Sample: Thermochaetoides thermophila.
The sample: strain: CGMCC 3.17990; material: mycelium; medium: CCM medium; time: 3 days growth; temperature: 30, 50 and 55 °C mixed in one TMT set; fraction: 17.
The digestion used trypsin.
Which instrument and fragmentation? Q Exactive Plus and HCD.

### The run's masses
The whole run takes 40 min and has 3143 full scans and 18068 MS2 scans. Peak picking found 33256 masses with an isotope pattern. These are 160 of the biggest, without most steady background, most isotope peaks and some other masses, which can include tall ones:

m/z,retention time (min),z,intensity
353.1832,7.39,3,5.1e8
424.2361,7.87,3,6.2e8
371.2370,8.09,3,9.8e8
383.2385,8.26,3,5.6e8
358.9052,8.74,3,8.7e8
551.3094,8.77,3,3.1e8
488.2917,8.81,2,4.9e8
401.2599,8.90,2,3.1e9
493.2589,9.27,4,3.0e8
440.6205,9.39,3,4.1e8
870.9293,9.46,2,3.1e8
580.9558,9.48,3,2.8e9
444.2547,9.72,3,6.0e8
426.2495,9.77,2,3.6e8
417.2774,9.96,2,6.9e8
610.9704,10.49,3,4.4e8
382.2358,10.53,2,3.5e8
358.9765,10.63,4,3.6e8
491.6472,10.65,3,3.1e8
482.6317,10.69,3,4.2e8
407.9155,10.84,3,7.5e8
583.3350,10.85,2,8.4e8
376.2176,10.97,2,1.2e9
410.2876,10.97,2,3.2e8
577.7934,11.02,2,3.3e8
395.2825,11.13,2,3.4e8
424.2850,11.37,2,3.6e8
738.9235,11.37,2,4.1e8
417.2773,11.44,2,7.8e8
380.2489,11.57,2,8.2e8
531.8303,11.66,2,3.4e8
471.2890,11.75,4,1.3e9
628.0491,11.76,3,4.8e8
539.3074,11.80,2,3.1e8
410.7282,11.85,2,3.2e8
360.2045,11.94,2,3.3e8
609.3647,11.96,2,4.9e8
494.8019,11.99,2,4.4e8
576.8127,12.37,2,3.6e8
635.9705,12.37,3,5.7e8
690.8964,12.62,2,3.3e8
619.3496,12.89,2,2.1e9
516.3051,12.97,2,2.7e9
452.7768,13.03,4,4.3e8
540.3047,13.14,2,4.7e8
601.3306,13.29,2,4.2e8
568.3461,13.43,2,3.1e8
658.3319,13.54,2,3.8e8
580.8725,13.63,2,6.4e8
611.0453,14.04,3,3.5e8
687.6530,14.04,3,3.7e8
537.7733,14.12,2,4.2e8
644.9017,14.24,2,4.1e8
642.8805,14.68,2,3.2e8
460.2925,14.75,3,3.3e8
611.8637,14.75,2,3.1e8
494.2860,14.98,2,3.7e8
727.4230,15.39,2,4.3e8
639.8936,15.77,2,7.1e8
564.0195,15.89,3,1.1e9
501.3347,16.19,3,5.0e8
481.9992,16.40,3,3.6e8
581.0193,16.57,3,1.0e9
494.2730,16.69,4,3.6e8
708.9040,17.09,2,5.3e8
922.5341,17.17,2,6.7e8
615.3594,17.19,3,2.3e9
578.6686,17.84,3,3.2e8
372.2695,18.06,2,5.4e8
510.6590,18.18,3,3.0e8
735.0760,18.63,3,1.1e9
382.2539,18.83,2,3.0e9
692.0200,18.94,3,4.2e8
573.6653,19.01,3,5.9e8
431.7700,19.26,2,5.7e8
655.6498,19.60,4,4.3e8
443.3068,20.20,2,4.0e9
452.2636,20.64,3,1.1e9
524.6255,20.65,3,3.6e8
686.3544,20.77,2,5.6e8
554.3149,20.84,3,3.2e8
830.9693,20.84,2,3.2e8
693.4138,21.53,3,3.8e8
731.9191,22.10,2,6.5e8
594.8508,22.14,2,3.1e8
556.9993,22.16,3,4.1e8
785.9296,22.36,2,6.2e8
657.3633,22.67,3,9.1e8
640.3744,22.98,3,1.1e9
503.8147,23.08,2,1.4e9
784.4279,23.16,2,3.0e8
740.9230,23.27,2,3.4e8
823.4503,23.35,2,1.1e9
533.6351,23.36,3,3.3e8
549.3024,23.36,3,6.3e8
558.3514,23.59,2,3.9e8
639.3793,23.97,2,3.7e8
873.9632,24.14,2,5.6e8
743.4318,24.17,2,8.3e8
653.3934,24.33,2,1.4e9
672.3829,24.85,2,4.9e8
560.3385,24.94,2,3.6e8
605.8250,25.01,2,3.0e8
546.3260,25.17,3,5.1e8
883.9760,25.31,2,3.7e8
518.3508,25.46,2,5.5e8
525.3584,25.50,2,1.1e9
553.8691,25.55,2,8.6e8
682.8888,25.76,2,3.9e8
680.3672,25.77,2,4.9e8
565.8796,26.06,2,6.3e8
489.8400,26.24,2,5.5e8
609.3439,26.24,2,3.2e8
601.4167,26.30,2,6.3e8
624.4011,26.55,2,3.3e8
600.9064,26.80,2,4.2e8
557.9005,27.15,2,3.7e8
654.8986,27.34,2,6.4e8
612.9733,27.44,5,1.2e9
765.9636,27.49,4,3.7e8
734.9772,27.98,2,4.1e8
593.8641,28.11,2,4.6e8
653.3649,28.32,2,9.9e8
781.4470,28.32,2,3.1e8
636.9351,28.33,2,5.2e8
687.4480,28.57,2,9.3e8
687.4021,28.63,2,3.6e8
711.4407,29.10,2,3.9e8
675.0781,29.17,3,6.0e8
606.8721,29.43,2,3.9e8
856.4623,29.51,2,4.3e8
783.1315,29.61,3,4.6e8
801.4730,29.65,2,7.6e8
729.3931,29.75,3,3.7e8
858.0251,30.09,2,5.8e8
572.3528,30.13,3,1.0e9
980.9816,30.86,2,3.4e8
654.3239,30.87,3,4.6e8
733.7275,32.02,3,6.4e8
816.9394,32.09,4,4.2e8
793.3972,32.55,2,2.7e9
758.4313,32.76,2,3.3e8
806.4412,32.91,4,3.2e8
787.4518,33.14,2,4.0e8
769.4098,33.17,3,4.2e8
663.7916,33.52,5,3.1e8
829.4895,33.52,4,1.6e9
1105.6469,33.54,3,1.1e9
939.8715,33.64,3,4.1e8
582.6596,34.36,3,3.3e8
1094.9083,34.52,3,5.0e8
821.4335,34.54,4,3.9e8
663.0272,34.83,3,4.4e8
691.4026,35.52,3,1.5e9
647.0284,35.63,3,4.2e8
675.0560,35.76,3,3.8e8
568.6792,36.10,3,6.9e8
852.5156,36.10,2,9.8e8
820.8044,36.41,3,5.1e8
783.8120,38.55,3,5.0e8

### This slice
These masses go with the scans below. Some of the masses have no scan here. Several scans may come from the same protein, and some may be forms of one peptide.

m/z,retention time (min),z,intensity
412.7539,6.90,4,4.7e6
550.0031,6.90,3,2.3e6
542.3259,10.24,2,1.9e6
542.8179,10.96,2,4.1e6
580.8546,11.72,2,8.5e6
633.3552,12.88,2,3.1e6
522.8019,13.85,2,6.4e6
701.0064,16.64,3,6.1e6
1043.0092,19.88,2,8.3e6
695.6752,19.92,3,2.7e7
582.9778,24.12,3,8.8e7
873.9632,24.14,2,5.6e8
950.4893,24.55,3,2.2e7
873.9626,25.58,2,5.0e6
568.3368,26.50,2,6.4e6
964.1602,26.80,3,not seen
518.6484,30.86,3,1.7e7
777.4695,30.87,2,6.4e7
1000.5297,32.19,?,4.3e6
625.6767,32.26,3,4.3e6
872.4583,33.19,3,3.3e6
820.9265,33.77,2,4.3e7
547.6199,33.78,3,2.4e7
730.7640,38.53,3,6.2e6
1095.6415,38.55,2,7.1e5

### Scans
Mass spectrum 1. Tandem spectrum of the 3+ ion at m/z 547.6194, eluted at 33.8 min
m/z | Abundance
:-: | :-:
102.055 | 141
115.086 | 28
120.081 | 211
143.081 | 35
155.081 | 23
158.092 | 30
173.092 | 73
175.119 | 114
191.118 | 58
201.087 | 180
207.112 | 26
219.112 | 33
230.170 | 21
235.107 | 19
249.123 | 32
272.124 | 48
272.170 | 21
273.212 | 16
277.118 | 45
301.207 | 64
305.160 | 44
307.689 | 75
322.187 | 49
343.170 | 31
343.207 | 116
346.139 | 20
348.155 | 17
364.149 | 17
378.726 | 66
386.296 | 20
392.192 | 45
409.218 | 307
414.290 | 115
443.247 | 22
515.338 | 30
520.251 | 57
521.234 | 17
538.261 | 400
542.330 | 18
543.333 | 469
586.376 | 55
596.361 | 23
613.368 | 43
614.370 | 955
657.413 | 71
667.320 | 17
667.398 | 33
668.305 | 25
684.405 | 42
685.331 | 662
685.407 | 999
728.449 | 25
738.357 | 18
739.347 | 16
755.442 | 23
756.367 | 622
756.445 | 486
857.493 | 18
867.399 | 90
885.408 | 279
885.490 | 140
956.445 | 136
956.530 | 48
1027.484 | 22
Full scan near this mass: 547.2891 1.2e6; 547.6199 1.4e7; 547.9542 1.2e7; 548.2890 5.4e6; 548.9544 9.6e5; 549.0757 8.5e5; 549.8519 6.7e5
ID: (+229.16)-AIEAAAEAFESFR (confidence 99%)
Protein: Succinate-semialdehyde dehydrogenase (CTHT_0073510, G0SHV5, Chaetomium thermophilum)
Interpreted peaks: 175.119 -> y1; 322.187 -> y2; 409.218 -> y3; 538.261 -> y4; 685.331 -> y5; 343.170 -> y5^2; 756.367 -> y6; 885.408 -> y7; 956.445 -> y8; 1027.484 -> y9; 301.207 -> b1; 414.290 -> b2; 543.333 -> b3; 614.370 -> b4; 685.407 -> b5; 756.445 -> b6; 885.490 -> b7; 956.530 -> b8; 158.092 -> y1-NH3; 305.160 -> y2-NH3; 392.192 -> y3-NH3; 520.251 -> y4-H2O; 521.234 -> y4-NH3; 667.320 -> y5-H2O; 668.305 -> y5-NH3; 738.357 -> y6-H2O; 739.347 -> y6-NH3; 867.399 -> y7-H2O; 596.361 -> b4-H2O; 667.398 -> b5-H2O; 273.212 -> a1; 386.296 -> a2; 515.338 -> a3; 586.376 -> a4; 657.413 -> a5; 728.449 -> a6; 857.493 -> a7; 115.086 -> AA-CO internal; 143.081 -> AA internal; 173.092 -> EA-CO internal; 191.118 -> AF-CO internal; 201.087 -> EA internal; 207.112 -> SF-CO internal; 219.112 -> AF internal; 235.107 -> SF internal; 249.123 -> FE-CO internal; 272.124 -> EAA internal; 277.118 -> FE internal; 346.139 -> FES-H2O internal; 348.155 -> EAF internal; 364.149 -> FES internal; 102.055 -> immonium E; 120.081 -> immonium F; 230.170 -> cleaved tag

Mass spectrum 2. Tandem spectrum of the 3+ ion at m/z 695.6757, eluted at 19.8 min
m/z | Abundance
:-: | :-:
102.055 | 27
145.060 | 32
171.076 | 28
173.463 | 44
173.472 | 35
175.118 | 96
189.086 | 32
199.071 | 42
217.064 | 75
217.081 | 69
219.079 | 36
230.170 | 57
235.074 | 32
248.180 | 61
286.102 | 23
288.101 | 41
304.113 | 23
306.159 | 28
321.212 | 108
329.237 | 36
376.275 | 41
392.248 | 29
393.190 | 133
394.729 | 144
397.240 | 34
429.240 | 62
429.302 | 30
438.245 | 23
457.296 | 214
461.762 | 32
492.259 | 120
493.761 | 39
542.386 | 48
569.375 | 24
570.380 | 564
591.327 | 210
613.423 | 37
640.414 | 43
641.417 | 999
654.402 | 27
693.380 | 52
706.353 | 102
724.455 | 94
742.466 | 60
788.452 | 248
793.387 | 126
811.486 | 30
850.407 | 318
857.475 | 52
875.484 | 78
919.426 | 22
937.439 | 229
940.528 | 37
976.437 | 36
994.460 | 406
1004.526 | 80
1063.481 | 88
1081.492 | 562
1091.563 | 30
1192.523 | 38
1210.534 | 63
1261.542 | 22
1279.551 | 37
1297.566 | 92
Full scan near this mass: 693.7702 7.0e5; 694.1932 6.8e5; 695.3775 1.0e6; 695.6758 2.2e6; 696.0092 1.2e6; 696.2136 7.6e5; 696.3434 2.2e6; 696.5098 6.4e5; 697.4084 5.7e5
ID: (+229.16)-VGALAM(+15.99)SESGSGSDVVSMR (confidence 99%)
Protein: Isovaleryl-CoA dehydrogenase-like protein (CTHT_0013310, G0S1E5, Chaetomium thermophilum)
Interpreted peaks: 175.118 -> y1; 306.159 -> y2; 393.190 -> y3; 492.259 -> y4; 591.327 -> y5; 706.353 -> y6; 793.387 -> y7; 850.407 -> y8; 937.439 -> y9; 994.460 -> y10; 1081.492 -> y11; 1210.534 -> y12; 1297.566 -> y13; 329.237 -> b1; 457.296 -> b3; 570.380 -> b4; 641.417 -> b5; 788.452 -> b6; 875.484 -> b7; 1004.526 -> b8; 1091.563 -> b9; 919.426 -> y9-H2O; 1063.481 -> y11-H2O; 1192.523 -> y12-H2O; 1279.551 -> y13-H2O; 724.455 -> b6-CH4SO; 811.486 -> b7-CH4SO; 857.475 -> b7-H2O; 940.528 -> b8-CH4SO; 429.302 -> a3; 542.386 -> a4; 613.423 -> a5; 145.060 -> SG internal; 189.086 -> SE-CO internal; 199.071 -> SE-H2O internal; 217.064 -> M(+15.99)S-H2O internal; 217.081 -> SE internal; 219.079 -> AM(+15.99) internal; 235.074 -> M(+15.99)S internal; 286.102 -> SES-H2O internal; 304.113 -> SES internal; 102.055 -> immonium E; 230.170 -> cleaved tag

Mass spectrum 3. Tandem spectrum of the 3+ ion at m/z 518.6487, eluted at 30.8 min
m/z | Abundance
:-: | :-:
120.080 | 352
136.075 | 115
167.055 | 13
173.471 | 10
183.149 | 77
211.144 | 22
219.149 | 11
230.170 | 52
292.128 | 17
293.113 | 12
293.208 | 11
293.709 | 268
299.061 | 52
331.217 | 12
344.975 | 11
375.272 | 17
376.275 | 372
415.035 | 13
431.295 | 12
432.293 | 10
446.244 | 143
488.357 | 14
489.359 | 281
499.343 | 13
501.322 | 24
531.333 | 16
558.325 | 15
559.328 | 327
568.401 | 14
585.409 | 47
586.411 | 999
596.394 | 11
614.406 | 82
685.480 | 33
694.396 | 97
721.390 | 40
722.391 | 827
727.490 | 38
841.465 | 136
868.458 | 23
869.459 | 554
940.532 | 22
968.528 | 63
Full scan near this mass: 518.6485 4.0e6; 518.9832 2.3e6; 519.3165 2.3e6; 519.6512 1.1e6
ID: (+229.16)-TDLYFVPLK(+229.16) (confidence 99%)
Protein: Chromatin modification-related protein EAF6 (CTHT_0056650, G0SCB7, Chaetomium thermophilum)
Interpreted peaks: 376.275 -> y1; 489.359 -> y2; 586.411 -> y3; 293.709 -> y3^2; 685.480 -> y4; 331.217 -> b1; 446.244 -> b2; 559.328 -> b3; 722.391 -> b4; 869.459 -> b5; 968.528 -> b6; 568.401 -> y3-H2O; 531.333 -> a3; 694.396 -> a4; 841.465 -> a5; 940.532 -> a6; 183.149 -> PL-CO internal; 211.144 -> PL internal; 120.080 -> immonium F; 136.075 -> immonium Y; 230.170 -> cleaved tag

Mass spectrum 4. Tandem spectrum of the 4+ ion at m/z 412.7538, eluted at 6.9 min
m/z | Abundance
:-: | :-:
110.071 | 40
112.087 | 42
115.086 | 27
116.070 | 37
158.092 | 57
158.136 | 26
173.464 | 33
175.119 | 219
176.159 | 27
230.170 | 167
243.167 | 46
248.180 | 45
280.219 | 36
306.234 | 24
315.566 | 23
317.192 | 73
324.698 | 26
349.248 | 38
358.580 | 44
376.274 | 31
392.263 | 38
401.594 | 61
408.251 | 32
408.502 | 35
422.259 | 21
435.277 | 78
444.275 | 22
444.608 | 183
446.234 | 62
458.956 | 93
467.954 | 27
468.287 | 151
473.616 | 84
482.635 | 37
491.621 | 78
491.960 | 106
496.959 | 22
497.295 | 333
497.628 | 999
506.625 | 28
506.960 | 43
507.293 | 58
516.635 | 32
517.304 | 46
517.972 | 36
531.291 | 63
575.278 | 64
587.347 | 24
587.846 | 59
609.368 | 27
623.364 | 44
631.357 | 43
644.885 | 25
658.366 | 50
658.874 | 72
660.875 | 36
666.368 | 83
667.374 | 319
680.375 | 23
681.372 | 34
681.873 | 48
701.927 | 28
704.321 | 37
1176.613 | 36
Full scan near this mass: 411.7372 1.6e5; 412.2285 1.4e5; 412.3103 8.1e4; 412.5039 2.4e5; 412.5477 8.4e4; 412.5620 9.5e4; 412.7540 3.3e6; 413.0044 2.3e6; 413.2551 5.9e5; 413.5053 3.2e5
ID: (+229.16)-K(+229.16)K(+229.16)EEEAAR (confidence 99%)
Protein: C2H2-type domain-containing protein (CTHT_0071340, G0SFM1, Chaetomium thermophilum)
Interpreted peaks: 175.119 -> y1; 317.192 -> y3; 446.234 -> y4; 575.278 -> y5; 704.321 -> y6; 531.291 -> y7^2; 315.566 -> b2^3; 358.580 -> b3^3; 401.594 -> b4^3; 444.608 -> b5^3; 701.927 -> b6^2; 468.287 -> b6^3; 158.092 -> y1-NH3; 408.251 -> precursor-H2O^4; 112.087 -> immonium R-NH3; 230.170 -> cleaved tag; 408.502 -> precursor-H2O^4 isotope

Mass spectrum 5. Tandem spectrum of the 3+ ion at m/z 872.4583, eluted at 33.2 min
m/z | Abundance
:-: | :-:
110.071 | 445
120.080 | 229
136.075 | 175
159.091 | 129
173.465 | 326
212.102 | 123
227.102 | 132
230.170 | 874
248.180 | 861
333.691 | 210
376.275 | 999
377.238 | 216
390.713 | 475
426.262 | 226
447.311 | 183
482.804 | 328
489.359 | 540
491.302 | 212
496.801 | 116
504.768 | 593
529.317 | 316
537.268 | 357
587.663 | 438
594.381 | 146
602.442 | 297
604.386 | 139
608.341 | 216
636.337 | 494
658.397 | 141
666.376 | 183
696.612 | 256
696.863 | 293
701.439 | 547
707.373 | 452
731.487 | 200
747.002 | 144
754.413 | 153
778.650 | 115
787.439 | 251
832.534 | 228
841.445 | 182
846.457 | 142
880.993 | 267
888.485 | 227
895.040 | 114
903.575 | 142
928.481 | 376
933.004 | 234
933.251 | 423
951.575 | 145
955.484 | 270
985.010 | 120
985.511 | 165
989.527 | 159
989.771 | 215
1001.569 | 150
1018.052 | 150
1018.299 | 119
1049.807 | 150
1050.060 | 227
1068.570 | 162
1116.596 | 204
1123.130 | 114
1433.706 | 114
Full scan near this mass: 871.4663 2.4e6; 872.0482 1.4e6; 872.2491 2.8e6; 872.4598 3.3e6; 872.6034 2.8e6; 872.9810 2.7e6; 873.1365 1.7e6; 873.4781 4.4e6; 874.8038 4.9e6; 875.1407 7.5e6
ID: (+229.16)-ESVLETIDTTDIINSC(+57.02)FAK(+229.16) selected as M+1 (confidence 99%)
Protein: Uncharacterized protein (CTHT_0018540, G0S2U7, Chaetomium thermophilum)
Interpreted peaks: 376.275 -> y1; 447.311 -> y2; 594.381 -> y3; 754.413 -> y4; 841.445 -> y5; 955.484 -> y6; 1068.570 -> y7; 658.397 -> b4; 787.439 -> b5; 888.485 -> b6; 1001.569 -> b7; 1116.596 -> b8; 1433.706 -> b11; 120.080 -> immonium F; 230.170 -> cleaved tag

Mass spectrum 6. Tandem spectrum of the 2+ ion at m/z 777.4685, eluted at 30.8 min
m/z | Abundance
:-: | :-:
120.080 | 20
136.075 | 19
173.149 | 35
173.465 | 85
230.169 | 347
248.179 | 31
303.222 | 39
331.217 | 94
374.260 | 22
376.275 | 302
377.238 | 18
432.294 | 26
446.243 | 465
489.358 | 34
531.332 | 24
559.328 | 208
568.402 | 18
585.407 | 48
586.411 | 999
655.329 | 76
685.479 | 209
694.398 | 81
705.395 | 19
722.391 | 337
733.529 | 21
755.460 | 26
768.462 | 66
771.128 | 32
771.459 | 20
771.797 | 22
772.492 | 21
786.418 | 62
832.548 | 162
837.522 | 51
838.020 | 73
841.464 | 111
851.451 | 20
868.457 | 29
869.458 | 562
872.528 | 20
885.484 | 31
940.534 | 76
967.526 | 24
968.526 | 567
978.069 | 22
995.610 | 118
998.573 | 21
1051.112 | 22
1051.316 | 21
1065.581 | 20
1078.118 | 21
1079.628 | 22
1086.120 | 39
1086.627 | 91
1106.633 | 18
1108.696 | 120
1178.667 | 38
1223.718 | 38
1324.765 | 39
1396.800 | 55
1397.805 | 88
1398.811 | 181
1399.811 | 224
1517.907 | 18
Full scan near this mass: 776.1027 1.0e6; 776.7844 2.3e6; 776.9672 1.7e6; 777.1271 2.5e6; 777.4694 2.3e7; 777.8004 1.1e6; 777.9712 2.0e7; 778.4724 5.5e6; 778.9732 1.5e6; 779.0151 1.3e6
The same neutral mass as scan 3, in a different charge state and at about the same time. The peaks in common include that scan's b3, b4, b5, b6, y1, y2, y3 and y4.
ID: (+229.16)-TDLYFVPLK(+229.16) (confidence 99%)
Protein: Chromatin modification-related protein EAF6 (CTHT_0056650, G0SCB7, Chaetomium thermophilum)
Interpreted peaks: 376.275 -> y1; 489.358 -> y2; 586.411 -> y3; 685.479 -> y4; 832.548 -> y5; 995.610 -> y6; 1108.696 -> y7; 1223.718 -> y8; 331.217 -> b1; 446.243 -> b2; 559.328 -> b3; 722.391 -> b4; 869.458 -> b5; 968.526 -> b6; 1065.581 -> b7; 1178.667 -> b8; 568.402 -> y3-H2O; 851.451 -> b5-H2O; 303.222 -> a1; 531.332 -> a3; 694.398 -> a4; 841.464 -> a5; 940.534 -> a6; 768.462 -> precursor-H2O^2; 120.080 -> immonium F; 136.075 -> immonium Y; 230.169 -> cleaved tag

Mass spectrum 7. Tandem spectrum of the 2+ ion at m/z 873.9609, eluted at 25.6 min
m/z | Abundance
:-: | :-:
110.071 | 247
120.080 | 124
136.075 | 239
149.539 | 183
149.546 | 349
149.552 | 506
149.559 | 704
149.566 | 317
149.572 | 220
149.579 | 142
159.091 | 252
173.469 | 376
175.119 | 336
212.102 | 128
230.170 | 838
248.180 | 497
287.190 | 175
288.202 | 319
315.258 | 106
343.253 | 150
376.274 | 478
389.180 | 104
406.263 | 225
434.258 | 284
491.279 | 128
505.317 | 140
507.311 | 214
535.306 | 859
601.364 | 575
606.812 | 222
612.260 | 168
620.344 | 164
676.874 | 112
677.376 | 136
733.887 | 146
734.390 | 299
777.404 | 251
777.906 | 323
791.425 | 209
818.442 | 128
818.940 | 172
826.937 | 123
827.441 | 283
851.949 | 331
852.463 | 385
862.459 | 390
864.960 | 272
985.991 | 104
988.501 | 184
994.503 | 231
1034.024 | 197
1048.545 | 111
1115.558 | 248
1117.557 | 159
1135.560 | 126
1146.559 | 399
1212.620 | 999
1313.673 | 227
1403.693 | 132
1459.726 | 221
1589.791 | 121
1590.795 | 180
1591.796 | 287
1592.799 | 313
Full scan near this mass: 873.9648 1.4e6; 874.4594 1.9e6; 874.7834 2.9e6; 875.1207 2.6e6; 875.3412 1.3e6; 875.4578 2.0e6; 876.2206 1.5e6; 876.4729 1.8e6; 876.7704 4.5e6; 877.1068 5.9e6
ID: (+229.16)-GFTPPSQSDLAELR (confidence 99%)
Protein: Isovaleryl-CoA dehydrogenase-like protein (CTHT_0013310, G0S1E5, Chaetomium thermophilum)
Interpreted peaks: 175.119 -> y1; 288.202 -> y2; 601.364 -> y5; 1115.558 -> y10; 1212.620 -> y11; 606.812 -> y11^2; 1313.673 -> y12; 287.190 -> b1; 434.258 -> b2; 535.306 -> b3; 1146.559 -> b9; 1459.726 -> b12; 406.263 -> a2; 507.311 -> a3; 864.960 -> precursor-H2O^2; 612.260 -> PPSQSD internal; 120.080 -> immonium F; 230.170 -> cleaved tag

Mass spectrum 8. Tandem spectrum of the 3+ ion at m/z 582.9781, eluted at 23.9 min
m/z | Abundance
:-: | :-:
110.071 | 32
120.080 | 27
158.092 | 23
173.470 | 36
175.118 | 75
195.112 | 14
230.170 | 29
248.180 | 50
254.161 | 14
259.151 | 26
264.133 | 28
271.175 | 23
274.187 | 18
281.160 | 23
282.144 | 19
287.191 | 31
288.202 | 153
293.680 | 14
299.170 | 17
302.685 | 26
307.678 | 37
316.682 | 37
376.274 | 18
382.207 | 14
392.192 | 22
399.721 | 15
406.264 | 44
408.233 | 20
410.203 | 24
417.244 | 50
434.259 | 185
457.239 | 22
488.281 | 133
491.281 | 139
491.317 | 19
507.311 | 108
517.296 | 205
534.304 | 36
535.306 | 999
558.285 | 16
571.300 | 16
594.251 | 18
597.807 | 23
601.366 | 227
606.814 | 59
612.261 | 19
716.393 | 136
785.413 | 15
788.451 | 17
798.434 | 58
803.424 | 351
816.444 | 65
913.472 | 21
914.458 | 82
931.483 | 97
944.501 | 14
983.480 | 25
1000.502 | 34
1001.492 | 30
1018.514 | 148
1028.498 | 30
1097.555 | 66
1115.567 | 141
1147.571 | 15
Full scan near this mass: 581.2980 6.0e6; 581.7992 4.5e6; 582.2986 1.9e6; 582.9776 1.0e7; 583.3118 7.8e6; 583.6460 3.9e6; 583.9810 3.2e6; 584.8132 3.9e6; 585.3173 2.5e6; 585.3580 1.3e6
The same neutral mass as scan 7, at another charge, but 2 min earlier. Shared peaks include that scan's b1, b2, b3, y1, y2, y5, y10 and y11^2.
ID: (+229.16)-GFTPPSQSDLAELR (confidence 99%)
Protein: Isovaleryl-CoA dehydrogenase-like protein (CTHT_0013310, G0S1E5, Chaetomium thermophilum)
Interpreted peaks: 175.118 -> y1; 288.202 -> y2; 417.244 -> y3; 488.281 -> y4; 601.366 -> y5; 716.393 -> y6; 803.424 -> y7; 931.483 -> y8; 1018.514 -> y9; 1115.567 -> y10; 558.285 -> y10^2; 606.814 -> y11^2; 287.191 -> b1; 434.259 -> b2; 535.306 -> b3; 816.444 -> b6; 944.501 -> b7; 158.092 -> y1-NH3; 271.175 -> y2-NH3; 785.413 -> y7-H2O; 913.472 -> y8-H2O; 914.458 -> y8-NH3; 457.239 -> y8-H2O^2; 1000.502 -> y9-H2O; 1001.492 -> y9-NH3; 1097.555 -> y10-H2O; 597.807 -> y11-H2O^2; 517.296 -> b3-H2O; 798.434 -> b6-H2O; 406.264 -> a2; 507.311 -> a3; 788.451 -> a6; 195.112 -> PP internal; 264.133 -> PPS-H2O internal; 282.144 -> PPS internal; 410.203 -> PPSQ internal; 612.261 -> PPSQSD internal; 120.080 -> immonium F; 230.170 -> cleaved tag

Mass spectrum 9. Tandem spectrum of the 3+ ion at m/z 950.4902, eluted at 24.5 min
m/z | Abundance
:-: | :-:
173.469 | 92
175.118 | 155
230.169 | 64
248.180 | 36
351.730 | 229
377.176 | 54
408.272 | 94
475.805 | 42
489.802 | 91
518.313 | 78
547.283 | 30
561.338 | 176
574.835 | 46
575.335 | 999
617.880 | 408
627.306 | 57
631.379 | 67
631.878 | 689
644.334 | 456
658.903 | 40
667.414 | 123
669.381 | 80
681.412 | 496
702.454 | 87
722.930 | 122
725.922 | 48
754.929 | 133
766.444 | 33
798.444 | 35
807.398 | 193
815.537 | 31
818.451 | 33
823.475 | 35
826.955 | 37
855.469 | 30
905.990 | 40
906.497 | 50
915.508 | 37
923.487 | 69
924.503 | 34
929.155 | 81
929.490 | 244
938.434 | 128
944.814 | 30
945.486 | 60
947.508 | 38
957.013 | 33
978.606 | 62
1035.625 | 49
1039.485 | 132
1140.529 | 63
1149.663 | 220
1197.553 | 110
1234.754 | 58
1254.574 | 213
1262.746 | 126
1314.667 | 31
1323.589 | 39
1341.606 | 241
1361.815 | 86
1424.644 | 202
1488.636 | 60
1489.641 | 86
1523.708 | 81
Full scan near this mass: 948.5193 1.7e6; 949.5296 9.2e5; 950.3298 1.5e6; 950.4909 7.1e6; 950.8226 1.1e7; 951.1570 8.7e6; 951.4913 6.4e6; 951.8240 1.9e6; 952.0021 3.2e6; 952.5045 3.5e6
ID: (+229.16)-K(+229.16)DLYGNIVM(+15.99)SGGTTMYPGLSDR (confidence 99%)
Protein: Actin (CTHT_0062070, G0SE15, Chaetomium thermophilum)
Interpreted peaks: 175.118 -> y1; 377.176 -> y3; 547.283 -> y5; 644.334 -> y6; 807.398 -> y7; 938.434 -> y8; 1039.485 -> y9; 1140.529 -> y10; 1197.553 -> y11; 1254.574 -> y12; 1341.606 -> y13; 1488.636 -> y14; 702.454 -> b2; 351.730 -> b2^2; 815.537 -> b3; 408.272 -> b3^2; 978.606 -> b4; 489.802 -> b4^2; 1035.625 -> b5; 518.313 -> b5^2; 1149.663 -> b6; 575.335 -> b6^2; 1262.746 -> b7; 631.878 -> b7^2; 1361.815 -> b8; 681.412 -> b8^2; 754.929 -> b9^2; 798.444 -> b10^2; 826.955 -> b11^2; 855.469 -> b12^2; 905.990 -> b13^2; 627.306 -> y6-NH3; 1323.589 -> y13-H2O; 1424.644 -> y14-CH4SO; 1523.708 -> y15-CH4SO; 947.508 -> b14-H2O^2; 1234.754 -> a7; 929.155 -> precursor-CH4SO^3; 944.814 -> precursor-NH3^3; 230.169 -> cleaved tag; 906.497 -> b13^2 isotope; 929.490 -> precursor-CH4SO^3 isotope; 1489.641 -> y14 isotope

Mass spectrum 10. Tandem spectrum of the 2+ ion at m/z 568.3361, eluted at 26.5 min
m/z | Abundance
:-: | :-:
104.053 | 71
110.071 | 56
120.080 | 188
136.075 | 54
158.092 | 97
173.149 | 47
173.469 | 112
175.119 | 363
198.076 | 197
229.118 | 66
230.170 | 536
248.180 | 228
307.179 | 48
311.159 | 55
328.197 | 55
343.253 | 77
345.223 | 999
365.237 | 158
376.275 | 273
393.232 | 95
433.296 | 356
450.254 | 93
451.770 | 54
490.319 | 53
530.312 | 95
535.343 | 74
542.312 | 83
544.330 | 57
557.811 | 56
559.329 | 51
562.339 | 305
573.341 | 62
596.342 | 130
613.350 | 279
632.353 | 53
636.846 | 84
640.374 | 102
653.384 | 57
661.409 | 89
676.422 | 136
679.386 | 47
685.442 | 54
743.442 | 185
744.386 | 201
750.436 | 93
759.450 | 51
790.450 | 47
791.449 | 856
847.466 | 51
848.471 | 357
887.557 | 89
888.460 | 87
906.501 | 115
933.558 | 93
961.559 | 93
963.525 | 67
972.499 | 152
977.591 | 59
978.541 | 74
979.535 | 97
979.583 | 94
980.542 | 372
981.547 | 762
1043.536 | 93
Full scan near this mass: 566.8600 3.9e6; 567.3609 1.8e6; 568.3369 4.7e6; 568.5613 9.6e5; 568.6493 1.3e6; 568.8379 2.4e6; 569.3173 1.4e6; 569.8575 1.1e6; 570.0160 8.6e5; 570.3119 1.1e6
ID: (+229.16)-YGILDGLR (confidence 99%)
Protein: Neutral ceramidase (CTHT_0052330, G0SDM7, Chaetomium thermophilum)
Interpreted peaks: 175.119 -> y1; 345.223 -> y3; 573.341 -> y5; 743.442 -> y7; 393.232 -> b1; 450.254 -> b2; 676.422 -> b4; 791.449 -> b5; 848.471 -> b6; 961.559 -> b7; 158.092 -> y1-NH3; 328.197 -> y3-NH3; 365.237 -> a1; 535.343 -> a3; 933.558 -> a7; 559.329 -> precursor-H2O^2; 136.075 -> immonium Y; 230.170 -> cleaved tag

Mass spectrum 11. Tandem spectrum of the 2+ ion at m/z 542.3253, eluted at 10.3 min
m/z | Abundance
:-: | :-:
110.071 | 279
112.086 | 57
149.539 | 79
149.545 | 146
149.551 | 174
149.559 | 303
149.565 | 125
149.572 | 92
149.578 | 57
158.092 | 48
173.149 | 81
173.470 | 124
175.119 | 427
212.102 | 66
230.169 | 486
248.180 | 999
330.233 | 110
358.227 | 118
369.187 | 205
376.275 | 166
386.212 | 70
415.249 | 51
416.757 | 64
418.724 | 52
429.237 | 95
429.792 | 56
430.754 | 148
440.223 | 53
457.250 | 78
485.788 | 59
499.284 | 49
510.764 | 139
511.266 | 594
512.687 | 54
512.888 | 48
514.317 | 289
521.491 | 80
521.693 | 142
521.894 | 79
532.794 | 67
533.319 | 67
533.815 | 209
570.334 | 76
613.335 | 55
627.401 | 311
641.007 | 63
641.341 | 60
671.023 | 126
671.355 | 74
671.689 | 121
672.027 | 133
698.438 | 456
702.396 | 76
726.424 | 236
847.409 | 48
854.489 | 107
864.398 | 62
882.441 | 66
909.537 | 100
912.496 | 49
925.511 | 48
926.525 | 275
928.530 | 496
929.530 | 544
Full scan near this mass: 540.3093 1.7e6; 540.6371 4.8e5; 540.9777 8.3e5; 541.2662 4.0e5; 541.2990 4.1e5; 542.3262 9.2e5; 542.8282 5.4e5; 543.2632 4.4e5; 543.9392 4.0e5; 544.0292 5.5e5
ID: (+229.16)-QGVIAPNR (confidence 99%)
Protein: 40S ribosomal protein S6 (CTHT_0005340, G0RY43, Chaetomium thermophilum)
Interpreted peaks: 175.119 -> y1; 386.212 -> y3; 457.250 -> y4; 570.334 -> y5; 726.424 -> y7; 358.227 -> b1; 415.249 -> b2; 514.317 -> b3; 627.401 -> b4; 698.438 -> b5; 909.537 -> b7; 158.092 -> y1-NH3; 369.187 -> y3-NH3; 440.223 -> y4-NH3; 330.233 -> a1; 533.319 -> precursor-H2O^2; 533.815 -> precursor-NH3^2; 112.086 -> immonium R-NH3; 230.169 -> cleaved tag

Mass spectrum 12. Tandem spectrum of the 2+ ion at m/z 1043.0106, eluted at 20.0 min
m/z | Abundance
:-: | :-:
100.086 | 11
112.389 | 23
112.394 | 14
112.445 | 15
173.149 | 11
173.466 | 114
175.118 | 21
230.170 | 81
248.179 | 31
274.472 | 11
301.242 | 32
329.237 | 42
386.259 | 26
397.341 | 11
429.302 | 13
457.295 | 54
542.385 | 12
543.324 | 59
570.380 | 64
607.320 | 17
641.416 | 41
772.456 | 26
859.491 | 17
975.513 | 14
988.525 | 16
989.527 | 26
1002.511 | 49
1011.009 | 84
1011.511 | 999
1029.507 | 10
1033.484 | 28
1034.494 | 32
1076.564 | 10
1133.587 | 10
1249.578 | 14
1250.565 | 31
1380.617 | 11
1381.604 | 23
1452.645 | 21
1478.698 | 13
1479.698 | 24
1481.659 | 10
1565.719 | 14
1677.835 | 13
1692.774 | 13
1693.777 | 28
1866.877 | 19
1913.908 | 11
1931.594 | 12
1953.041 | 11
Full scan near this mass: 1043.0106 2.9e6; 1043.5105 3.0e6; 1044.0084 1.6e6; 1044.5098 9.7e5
Same neutral mass as scan 2, at another charge and at about the same time. A modification may sit on another residue here, which would move the fragments between the two sites. Recurring here: that scan's b1, b3, b4, b5 and y1.
ID: (+229.16)-VGALAMSESGSGSDVVSM(+15.99)R (confidence 99%)
Protein: Isovaleryl-CoA dehydrogenase-like protein (CTHT_0013310, G0S1E5, Chaetomium thermophilum)
Interpreted peaks: 175.118 -> y1; 607.320 -> y5; 329.237 -> b1; 386.259 -> b2; 457.295 -> b3; 570.380 -> b4; 641.416 -> b5; 772.456 -> b6; 859.491 -> b7; 988.525 -> b8; 1478.698 -> b14; 543.324 -> y5-CH4SO; 1033.484 -> y11-CH4SO; 1692.774 -> y18-CH4SO; 301.242 -> a1; 429.302 -> a3; 542.385 -> a4; 1011.009 -> precursor-CH4SO^2; 1034.494 -> precursor-NH3^2; 230.170 -> cleaved tag

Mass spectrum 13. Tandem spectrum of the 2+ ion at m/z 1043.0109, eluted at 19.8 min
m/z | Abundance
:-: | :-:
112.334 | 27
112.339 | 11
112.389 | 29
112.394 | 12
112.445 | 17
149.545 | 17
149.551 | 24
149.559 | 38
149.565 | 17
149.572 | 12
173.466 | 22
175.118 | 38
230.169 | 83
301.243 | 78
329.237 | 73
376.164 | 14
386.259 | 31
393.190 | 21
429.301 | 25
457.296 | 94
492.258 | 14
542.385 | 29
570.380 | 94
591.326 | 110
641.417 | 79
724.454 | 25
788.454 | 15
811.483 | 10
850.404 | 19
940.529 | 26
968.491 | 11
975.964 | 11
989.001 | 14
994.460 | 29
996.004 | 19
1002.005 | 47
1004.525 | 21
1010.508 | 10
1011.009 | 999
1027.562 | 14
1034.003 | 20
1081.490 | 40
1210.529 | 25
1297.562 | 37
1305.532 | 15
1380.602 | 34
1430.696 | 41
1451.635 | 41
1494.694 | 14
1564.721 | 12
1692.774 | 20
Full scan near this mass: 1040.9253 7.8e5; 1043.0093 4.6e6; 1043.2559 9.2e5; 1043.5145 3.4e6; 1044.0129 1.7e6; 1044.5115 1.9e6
The same precursor as scan 12 and at about the same time. A modification may sit on another residue here, which would move the fragments between the two sites. The peaks in common include that scan's b1, b2, b3, b4, b5 and y1.
ID: (+229.16)-VGALAM(+15.99)SESGSGSDVVSMR (confidence 99%)
Protein: Isovaleryl-CoA dehydrogenase-like protein (CTHT_0013310, G0S1E5, Chaetomium thermophilum)
Interpreted peaks: 175.118 -> y1; 393.190 -> y3; 492.258 -> y4; 591.326 -> y5; 850.404 -> y8; 994.460 -> y10; 1081.490 -> y11; 1210.529 -> y12; 1297.562 -> y13; 329.237 -> b1; 386.259 -> b2; 457.296 -> b3; 570.380 -> b4; 641.417 -> b5; 788.454 -> b6; 1004.525 -> b8; 1494.694 -> b14; 376.164 -> y3-NH3; 1380.602 -> y14-CH4SO; 1451.635 -> y15-CH4SO; 1564.721 -> y16-CH4SO; 1692.774 -> y18-CH4SO; 724.454 -> b6-CH4SO; 811.483 -> b7-CH4SO; 940.529 -> b8-CH4SO; 1027.562 -> b9-CH4SO; 1430.696 -> b14-CH4SO; 301.243 -> a1; 429.301 -> a3; 542.385 -> a4; 1011.009 -> precursor-CH4SO^2; 1034.003 -> precursor-H2O^2; 230.169 -> cleaved tag

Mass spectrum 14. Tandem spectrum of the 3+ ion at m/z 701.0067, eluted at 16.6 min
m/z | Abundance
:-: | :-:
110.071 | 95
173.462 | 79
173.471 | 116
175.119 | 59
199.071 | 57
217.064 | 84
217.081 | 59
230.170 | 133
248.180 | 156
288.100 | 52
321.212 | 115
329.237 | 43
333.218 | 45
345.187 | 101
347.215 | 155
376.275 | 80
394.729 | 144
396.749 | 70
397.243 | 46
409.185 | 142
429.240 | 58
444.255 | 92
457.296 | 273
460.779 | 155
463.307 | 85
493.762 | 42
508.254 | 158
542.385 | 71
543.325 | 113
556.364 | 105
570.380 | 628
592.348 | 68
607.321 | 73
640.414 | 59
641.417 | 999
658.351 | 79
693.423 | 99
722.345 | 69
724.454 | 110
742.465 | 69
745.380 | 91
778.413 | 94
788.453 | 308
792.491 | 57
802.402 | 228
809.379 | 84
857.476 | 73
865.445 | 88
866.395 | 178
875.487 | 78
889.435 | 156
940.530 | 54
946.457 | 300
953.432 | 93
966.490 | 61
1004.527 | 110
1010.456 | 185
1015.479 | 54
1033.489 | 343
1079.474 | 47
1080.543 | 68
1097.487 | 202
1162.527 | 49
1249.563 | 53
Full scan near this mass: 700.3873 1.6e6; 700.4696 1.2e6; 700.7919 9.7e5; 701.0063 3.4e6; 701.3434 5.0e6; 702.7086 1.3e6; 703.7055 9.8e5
Against scan 13, the neutral mass is about 15.99 Da heavier. Shared peaks include that scan's b1, b3, b4, b5, b6, b8 and y1. Shifted by that mass: that scan's y3 to 409.185, y4 to 508.254, y5 to 607.321, y8 to 866.395, y10 to 1010.456.
ID: (+229.16)-VGALAM(+15.99)SESGSGSDVVSM(+15.99)R (confidence 99%)
Protein: Isovaleryl-CoA dehydrogenase-like protein (CTHT_0013310, G0S1E5, Chaetomium thermophilum)
Interpreted peaks: 175.119 -> y1; 409.185 -> y3; 508.254 -> y4; 607.321 -> y5; 722.345 -> y6; 809.379 -> y7; 866.395 -> y8; 953.432 -> y9; 1010.456 -> y10; 1097.487 -> y11; 329.237 -> b1; 457.296 -> b3; 570.380 -> b4; 641.417 -> b5; 788.453 -> b6; 875.487 -> b7; 1004.527 -> b8; 345.187 -> y3-CH4SO; 444.255 -> y4-CH4SO; 543.325 -> y5-CH4SO; 658.351 -> y6-CH4SO; 745.380 -> y7-CH4SO; 802.402 -> y8-CH4SO; 889.435 -> y9-CH4SO; 946.457 -> y10-CH4SO; 1033.489 -> y11-CH4SO; 1079.474 -> y11-H2O; 1162.527 -> y12-CH4SO; 1249.563 -> y13-CH4SO; 724.454 -> b6-CH4SO; 857.476 -> b7-H2O; 940.530 -> b8-CH4SO; 542.385 -> a4; 199.071 -> SE-H2O internal; 217.081 -> SE internal; 230.170 -> cleaved tag
Further peaks fit a co-eluting peptide: (+229.16)-INVHVQVNTSGEESK(+229.16)/3 at m/z 700.39, with 376.275 -> y1; 463.307 -> y2; 556.364 -> b3; 592.348 -> y3; 693.423 -> b4; 778.413 -> y5; 792.491 -> b5; 865.445 -> y6; 966.490 -> y7

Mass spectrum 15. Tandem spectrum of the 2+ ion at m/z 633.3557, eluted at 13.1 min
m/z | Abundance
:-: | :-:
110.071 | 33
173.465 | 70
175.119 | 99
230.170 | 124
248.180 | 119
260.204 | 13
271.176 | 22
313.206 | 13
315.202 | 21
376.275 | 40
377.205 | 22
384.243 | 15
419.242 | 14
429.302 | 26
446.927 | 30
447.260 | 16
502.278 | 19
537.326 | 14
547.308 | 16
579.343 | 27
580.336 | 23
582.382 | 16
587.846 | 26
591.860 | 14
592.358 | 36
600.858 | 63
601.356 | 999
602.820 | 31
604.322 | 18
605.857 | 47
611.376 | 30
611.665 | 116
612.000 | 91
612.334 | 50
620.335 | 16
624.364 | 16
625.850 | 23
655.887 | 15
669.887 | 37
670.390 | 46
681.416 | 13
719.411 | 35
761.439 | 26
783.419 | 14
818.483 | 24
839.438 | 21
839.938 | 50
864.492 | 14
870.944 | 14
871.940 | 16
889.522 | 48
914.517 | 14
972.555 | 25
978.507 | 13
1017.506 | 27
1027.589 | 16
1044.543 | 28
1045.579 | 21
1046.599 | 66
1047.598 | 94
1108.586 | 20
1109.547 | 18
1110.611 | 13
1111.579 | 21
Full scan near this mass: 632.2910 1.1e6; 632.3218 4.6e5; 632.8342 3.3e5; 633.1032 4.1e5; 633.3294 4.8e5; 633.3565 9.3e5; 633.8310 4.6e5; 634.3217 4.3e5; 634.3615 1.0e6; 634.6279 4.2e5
ID: (+229.16)-M(+15.99)AVVSSSALR (confidence 90%)
Protein: RING-type E3 ubiquitin transferase (CTHT_0065750, G0SGB7, Chaetomium thermophilum)
Interpreted peaks: 175.119 -> y1; 620.335 -> y6; 719.411 -> y7; 818.483 -> y8; 889.522 -> y9; 377.205 -> b1; 547.308 -> b3; 978.507 -> b8; 271.176 -> y2-NH3; 384.243 -> b2-CH4SO; 582.382 -> b4-CH4SO; 914.517 -> b8-CH4SO; 601.356 -> precursor-CH4SO^2; 624.364 -> precursor-H2O^2; 230.170 -> cleaved tag

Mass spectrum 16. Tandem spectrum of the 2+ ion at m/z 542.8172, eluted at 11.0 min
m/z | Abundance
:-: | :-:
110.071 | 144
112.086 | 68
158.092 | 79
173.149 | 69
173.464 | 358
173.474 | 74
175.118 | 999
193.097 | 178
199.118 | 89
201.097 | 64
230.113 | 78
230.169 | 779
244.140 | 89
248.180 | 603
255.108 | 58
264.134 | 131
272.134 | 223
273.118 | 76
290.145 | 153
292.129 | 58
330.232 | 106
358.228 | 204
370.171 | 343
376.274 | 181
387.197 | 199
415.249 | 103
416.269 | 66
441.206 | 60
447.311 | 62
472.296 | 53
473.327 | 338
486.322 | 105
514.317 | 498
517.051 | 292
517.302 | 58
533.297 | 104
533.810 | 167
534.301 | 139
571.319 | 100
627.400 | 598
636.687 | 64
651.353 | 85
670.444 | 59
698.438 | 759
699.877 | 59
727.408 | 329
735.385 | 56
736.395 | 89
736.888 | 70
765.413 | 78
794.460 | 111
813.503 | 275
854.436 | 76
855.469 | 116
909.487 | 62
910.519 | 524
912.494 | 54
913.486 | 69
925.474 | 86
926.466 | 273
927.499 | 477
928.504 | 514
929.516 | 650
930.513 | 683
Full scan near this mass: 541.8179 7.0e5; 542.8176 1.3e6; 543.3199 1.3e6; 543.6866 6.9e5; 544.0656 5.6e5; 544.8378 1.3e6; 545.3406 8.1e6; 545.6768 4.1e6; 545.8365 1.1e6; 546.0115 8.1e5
Against scan 11, the neutral mass is about 0.98 Da heavier. Recurring here: that scan's b1, b2, b3, b4, b5 and y1. Shifted by that mass: that scan's b7 to 910.519, y3 to 387.197, y5 to 571.319, y7 to 727.408.
ID: (+229.16)-QGVIAPN(+0.98)R (confidence 99%)
Protein: 40S ribosomal protein S6 (CTHT_0005340, G0RY43, Chaetomium thermophilum)
Interpreted peaks: 175.118 -> y1; 290.145 -> y2; 387.197 -> y3; 571.319 -> y5; 727.408 -> y7; 358.228 -> b1; 415.249 -> b2; 514.317 -> b3; 627.400 -> b4; 698.438 -> b5; 910.519 -> b7; 158.092 -> y1-NH3; 272.134 -> y2-H2O; 273.118 -> y2-NH3; 370.171 -> y3-NH3; 441.206 -> y4-NH3; 330.232 -> a1; 486.322 -> a3; 670.444 -> a5; 533.810 -> precursor-H2O^2; 534.301 -> precursor-NH3^2; 112.086 -> immonium R-NH3; 230.169 -> cleaved tag

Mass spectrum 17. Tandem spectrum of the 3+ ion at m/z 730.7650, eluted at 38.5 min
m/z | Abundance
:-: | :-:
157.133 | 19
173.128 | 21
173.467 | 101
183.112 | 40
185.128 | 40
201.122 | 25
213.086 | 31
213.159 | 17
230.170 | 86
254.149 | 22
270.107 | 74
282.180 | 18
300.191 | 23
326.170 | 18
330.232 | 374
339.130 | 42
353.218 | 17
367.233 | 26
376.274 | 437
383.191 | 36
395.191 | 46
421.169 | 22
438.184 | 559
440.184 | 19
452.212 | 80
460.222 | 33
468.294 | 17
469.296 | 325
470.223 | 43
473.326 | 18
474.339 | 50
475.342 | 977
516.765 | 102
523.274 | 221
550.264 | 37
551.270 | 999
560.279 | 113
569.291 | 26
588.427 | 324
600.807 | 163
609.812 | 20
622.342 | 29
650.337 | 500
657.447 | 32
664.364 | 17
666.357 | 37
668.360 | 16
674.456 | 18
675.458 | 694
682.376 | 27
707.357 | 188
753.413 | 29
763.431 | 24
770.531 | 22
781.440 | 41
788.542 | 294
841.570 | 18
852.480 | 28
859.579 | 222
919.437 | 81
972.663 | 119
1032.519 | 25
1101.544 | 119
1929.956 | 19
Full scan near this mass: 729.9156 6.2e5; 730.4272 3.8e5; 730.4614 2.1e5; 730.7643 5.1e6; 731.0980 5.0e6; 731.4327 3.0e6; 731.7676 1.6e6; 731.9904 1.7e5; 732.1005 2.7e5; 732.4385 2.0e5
ID: (+229.16)-GC(+47.98)IVGPDLSVLALSIVK(+229.16) (confidence 90%)
Protein: 40S ribosomal protein S6 (CTHT_0005340, G0RY43, Chaetomium thermophilum)
Interpreted peaks: 376.274 -> y1; 475.342 -> y2; 588.427 -> y3; 675.458 -> y4; 788.542 -> y5; 859.579 -> y6; 972.663 -> y7; 438.184 -> b2; 551.270 -> b3; 650.337 -> b4; 707.357 -> b5; 919.437 -> b7; 1032.519 -> b8; 657.447 -> y4-H2O; 770.531 -> y5-H2O; 841.570 -> y6-H2O; 1101.544 -> b9-H2O; 523.274 -> a3; 622.342 -> a4; 157.133 -> LA-CO internal; 173.128 -> LS-CO internal; 183.112 -> LS-H2O internal; 185.128 -> LA internal; 201.122 -> LS internal; 213.086 -> PD internal; 213.159 -> IV internal; 254.149 -> VGP internal; 270.107 -> GPD internal; 282.180 -> LSV-H2O internal; 300.191 -> LSV internal; 326.170 -> PDL internal; 367.233 -> IVGP internal; 383.191 -> GPDL internal; 230.170 -> cleaved tag

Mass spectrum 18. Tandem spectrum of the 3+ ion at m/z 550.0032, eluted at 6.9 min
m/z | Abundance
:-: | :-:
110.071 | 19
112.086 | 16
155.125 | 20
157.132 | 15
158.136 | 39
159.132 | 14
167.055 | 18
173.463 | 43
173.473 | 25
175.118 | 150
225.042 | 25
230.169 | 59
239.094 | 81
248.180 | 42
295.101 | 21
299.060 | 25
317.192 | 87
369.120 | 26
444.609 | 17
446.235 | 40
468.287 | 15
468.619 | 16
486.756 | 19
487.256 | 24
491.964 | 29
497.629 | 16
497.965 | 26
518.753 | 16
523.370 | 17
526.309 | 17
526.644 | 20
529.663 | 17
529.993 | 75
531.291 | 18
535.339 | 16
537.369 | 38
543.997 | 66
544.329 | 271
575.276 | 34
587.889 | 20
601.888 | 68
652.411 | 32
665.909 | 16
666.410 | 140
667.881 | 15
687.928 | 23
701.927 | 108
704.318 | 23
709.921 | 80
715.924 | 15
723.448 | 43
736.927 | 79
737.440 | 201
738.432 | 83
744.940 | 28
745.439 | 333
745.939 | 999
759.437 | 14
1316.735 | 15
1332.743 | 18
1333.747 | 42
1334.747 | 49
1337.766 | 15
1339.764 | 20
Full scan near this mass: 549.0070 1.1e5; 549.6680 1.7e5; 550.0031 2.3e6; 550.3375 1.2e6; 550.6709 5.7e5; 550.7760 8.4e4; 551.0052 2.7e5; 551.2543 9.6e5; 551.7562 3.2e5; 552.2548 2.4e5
Same neutral mass as scan 4, in a different charge state and at about the same time. Recurring here: that scan's b6^2, y1, y3, y4, y5, y6 and y7^2.
ID: (+229.16)-K(+229.16)K(+229.16)EEEAAR (confidence 99%)
Protein: C2H2-type domain-containing protein (CTHT_0071340, G0SFM1, Chaetomium thermophilum)
Interpreted peaks: 175.118 -> y1; 317.192 -> y3; 446.235 -> y4; 575.276 -> y5; 704.318 -> y6; 531.291 -> y7^2; 537.369 -> b3^2; 601.888 -> b4^2; 666.410 -> b5^2; 701.927 -> b6^2; 737.440 -> b7^2; 543.997 -> precursor-H2O^3; 544.329 -> precursor-NH3^3; 112.086 -> immonium R-NH3; 230.169 -> cleaved tag

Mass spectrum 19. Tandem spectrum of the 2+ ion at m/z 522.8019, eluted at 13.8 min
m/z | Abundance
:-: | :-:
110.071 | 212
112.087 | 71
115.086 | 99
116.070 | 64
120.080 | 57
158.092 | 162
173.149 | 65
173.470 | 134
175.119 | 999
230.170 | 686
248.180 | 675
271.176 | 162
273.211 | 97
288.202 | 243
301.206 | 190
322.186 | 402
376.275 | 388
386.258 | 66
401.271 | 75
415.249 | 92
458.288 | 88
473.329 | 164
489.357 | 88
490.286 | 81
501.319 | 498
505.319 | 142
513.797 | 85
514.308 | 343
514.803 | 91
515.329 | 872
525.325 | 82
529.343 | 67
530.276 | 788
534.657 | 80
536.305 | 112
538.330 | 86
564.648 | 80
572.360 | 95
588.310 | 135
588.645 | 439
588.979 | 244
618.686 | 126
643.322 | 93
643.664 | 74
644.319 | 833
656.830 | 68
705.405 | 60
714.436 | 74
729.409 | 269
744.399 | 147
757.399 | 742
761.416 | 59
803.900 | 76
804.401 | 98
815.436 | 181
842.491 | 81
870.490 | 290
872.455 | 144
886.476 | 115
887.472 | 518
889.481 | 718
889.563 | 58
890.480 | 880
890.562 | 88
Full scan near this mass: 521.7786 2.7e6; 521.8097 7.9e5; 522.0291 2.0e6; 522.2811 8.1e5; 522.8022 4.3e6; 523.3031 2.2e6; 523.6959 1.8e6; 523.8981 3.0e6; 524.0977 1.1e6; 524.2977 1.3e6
ID: (+229.16)-ANDNLLR (confidence 98%)
Protein: Chromo domain-containing protein (CTHT_0028380, G0S7J6, Chaetomium thermophilum)
Interpreted peaks: 175.119 -> y1; 288.202 -> y2; 515.329 -> y4; 744.399 -> y6; 301.206 -> b1; 415.249 -> b2; 530.276 -> b3; 644.319 -> b4; 757.399 -> b5; 870.490 -> b6; 158.092 -> y1-NH3; 271.176 -> y2-NH3; 273.211 -> a1; 729.409 -> a5; 842.491 -> a6; 513.797 -> precursor-H2O^2; 112.087 -> immonium R-NH3; 230.170 -> cleaved tag

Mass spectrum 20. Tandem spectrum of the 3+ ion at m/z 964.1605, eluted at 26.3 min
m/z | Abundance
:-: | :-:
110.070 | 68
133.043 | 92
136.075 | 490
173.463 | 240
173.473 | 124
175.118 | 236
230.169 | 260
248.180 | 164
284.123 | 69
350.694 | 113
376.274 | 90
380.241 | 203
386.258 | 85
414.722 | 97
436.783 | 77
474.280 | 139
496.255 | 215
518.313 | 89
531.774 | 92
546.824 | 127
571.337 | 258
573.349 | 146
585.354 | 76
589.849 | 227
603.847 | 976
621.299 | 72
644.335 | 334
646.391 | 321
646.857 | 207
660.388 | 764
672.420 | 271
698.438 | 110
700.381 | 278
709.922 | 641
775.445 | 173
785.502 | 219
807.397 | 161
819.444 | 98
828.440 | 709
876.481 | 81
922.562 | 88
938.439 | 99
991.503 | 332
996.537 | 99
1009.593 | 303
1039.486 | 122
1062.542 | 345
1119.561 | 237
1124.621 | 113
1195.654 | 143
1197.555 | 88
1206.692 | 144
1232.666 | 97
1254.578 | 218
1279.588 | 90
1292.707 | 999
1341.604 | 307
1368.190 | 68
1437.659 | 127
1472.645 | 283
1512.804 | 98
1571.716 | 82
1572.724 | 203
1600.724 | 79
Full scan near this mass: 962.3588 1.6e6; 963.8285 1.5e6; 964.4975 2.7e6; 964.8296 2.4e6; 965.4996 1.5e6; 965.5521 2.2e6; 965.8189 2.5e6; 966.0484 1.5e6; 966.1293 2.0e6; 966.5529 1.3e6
Against scan 9, the neutral mass is about 41.01 Da heavier. Recurring here: scan 9's y1, y6, y7, y8, y9, y11, y12 and y13. Shifted by that mass, divided by the ion's charge: scan 9's b9^2 to 775.445.
ID: (+229.16)-K(+229.16)D(+57.02)LYGNIVMSGGTTMYPGLSDR (confidence 90%)
Protein: Actin (CTHT_0062070, G0SE15, Chaetomium thermophilum)
Interpreted peaks: 175.118 -> y1; 644.335 -> y6; 807.397 -> y7; 938.439 -> y8; 1039.486 -> y9; 1197.555 -> y11; 1254.578 -> y12; 1341.604 -> y13; 1472.645 -> y14; 1571.716 -> y15; 380.241 -> b2^2; 436.783 -> b3^2; 518.313 -> b4^2; 546.824 -> b5^2; 1206.692 -> b6; 603.847 -> b6^2; 660.388 -> b7^2; 709.922 -> b8^2; 775.445 -> b9^2; 136.075 -> immonium Y; 230.169 -> cleaved tag

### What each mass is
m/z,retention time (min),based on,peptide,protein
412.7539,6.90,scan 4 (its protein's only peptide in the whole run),(+229.16)-K(+229.16)K(+229.16)EEEAAR,C2H2-type domain-containing protein (G0SFM1) (rests on one peptide)
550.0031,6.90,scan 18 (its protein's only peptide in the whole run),(+229.16)-K(+229.16)K(+229.16)EEEAAR,C2H2-type domain-containing protein (G0SFM1) (rests on one peptide)
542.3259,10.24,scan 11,(+229.16)-QGVIAPNR,40S ribosomal protein S6 (G0RY43)
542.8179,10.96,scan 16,(+229.16)-QGVIAPN(+0.98)R,40S ribosomal protein S6 (G0RY43)
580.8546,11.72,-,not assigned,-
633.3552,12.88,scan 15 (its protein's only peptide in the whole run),(+229.16)-M(+15.99)AVVSSSALR,RING-type E3 ubiquitin transferase (G0SGB7) (rests on one peptide)
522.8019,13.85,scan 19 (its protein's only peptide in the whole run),(+229.16)-ANDNLLR,Chromo domain-containing protein (G0S7J6) (rests on one peptide)
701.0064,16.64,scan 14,(+229.16)-VGALAM(+15.99)SESGSGSDVVSM(+15.99)R,Isovaleryl-CoA dehydrogenase-like protein (G0S1E5)
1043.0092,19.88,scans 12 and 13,(+229.16)-VGALAM(+15.99)SESGSGSDVVSMR,Isovaleryl-CoA dehydrogenase-like protein (G0S1E5)
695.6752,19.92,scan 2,(+229.16)-VGALAM(+15.99)SESGSGSDVVSMR,Isovaleryl-CoA dehydrogenase-like protein (G0S1E5)
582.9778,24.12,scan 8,(+229.16)-GFTPPSQSDLAELR,Isovaleryl-CoA dehydrogenase-like protein (G0S1E5)
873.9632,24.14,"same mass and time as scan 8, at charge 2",(+229.16)-GFTPPSQSDLAELR,Isovaleryl-CoA dehydrogenase-like protein (G0S1E5)
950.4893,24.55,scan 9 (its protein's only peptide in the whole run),(+229.16)-K(+229.16)DLYGNIVM(+15.99)SGGTTMYPGLSDR,Actin (G0SE15) (rests on one peptide)
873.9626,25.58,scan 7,(+229.16)-GFTPPSQSDLAELR,Isovaleryl-CoA dehydrogenase-like protein (G0S1E5)
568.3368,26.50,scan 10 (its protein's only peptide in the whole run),(+229.16)-YGILDGLR,Neutral ceramidase (G0SDM7) (rests on one peptide)
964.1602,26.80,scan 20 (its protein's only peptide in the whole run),(+229.16)-K(+229.16)D(+57.02)LYGNIVMSGGTTMYPGLSDR,Actin (G0SE15) (rests on one peptide)
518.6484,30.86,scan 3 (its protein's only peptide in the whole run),(+229.16)-TDLYFVPLK(+229.16),Chromatin modification-related protein EAF6 (G0SCB7) (rests on one peptide)
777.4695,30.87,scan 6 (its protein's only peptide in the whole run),(+229.16)-TDLYFVPLK(+229.16),Chromatin modification-related protein EAF6 (G0SCB7) (rests on one peptide)
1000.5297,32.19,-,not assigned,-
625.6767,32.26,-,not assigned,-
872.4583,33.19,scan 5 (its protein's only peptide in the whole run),(+229.16)-ESVLETIDTTDIINSC(+57.02)FAK(+229.16) selected as M+1,Uncharacterized protein (G0S2U7) (rests on one peptide)
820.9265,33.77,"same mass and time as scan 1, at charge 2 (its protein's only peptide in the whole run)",(+229.16)-AIEAAAEAFESFR,Succinate-semialdehyde dehydrogenase (G0SHV5) (rests on one peptide)
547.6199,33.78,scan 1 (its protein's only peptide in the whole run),(+229.16)-AIEAAAEAFESFR,Succinate-semialdehyde dehydrogenase (G0SHV5) (rests on one peptide)
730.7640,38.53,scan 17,(+229.16)-GC(+47.98)IVGPDLSVLALSIVK(+229.16),40S ribosomal protein S6 (G0RY43)
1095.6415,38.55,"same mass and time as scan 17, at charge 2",(+229.16)-GC(+47.98)IVGPDLSVLALSIVK(+229.16),40S ribosomal protein S6 (G0RY43)

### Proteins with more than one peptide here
- Scans 2, 7, 8, 12, 13 and 14: 2 peptides of Isovaleryl-CoA dehydrogenase-like protein (CTHT_0013310, G0S1E5, Chaetomium thermophilum). These scans cover residues 48-61 and 169-187 of its 439 residues.
- Scans 11, 16 and 17: 2 peptides of 40S ribosomal protein S6 (CTHT_0005340, G0RY43, Chaetomium thermophilum). These scans cover residues 65-72 and 99-115 of its 239 residues.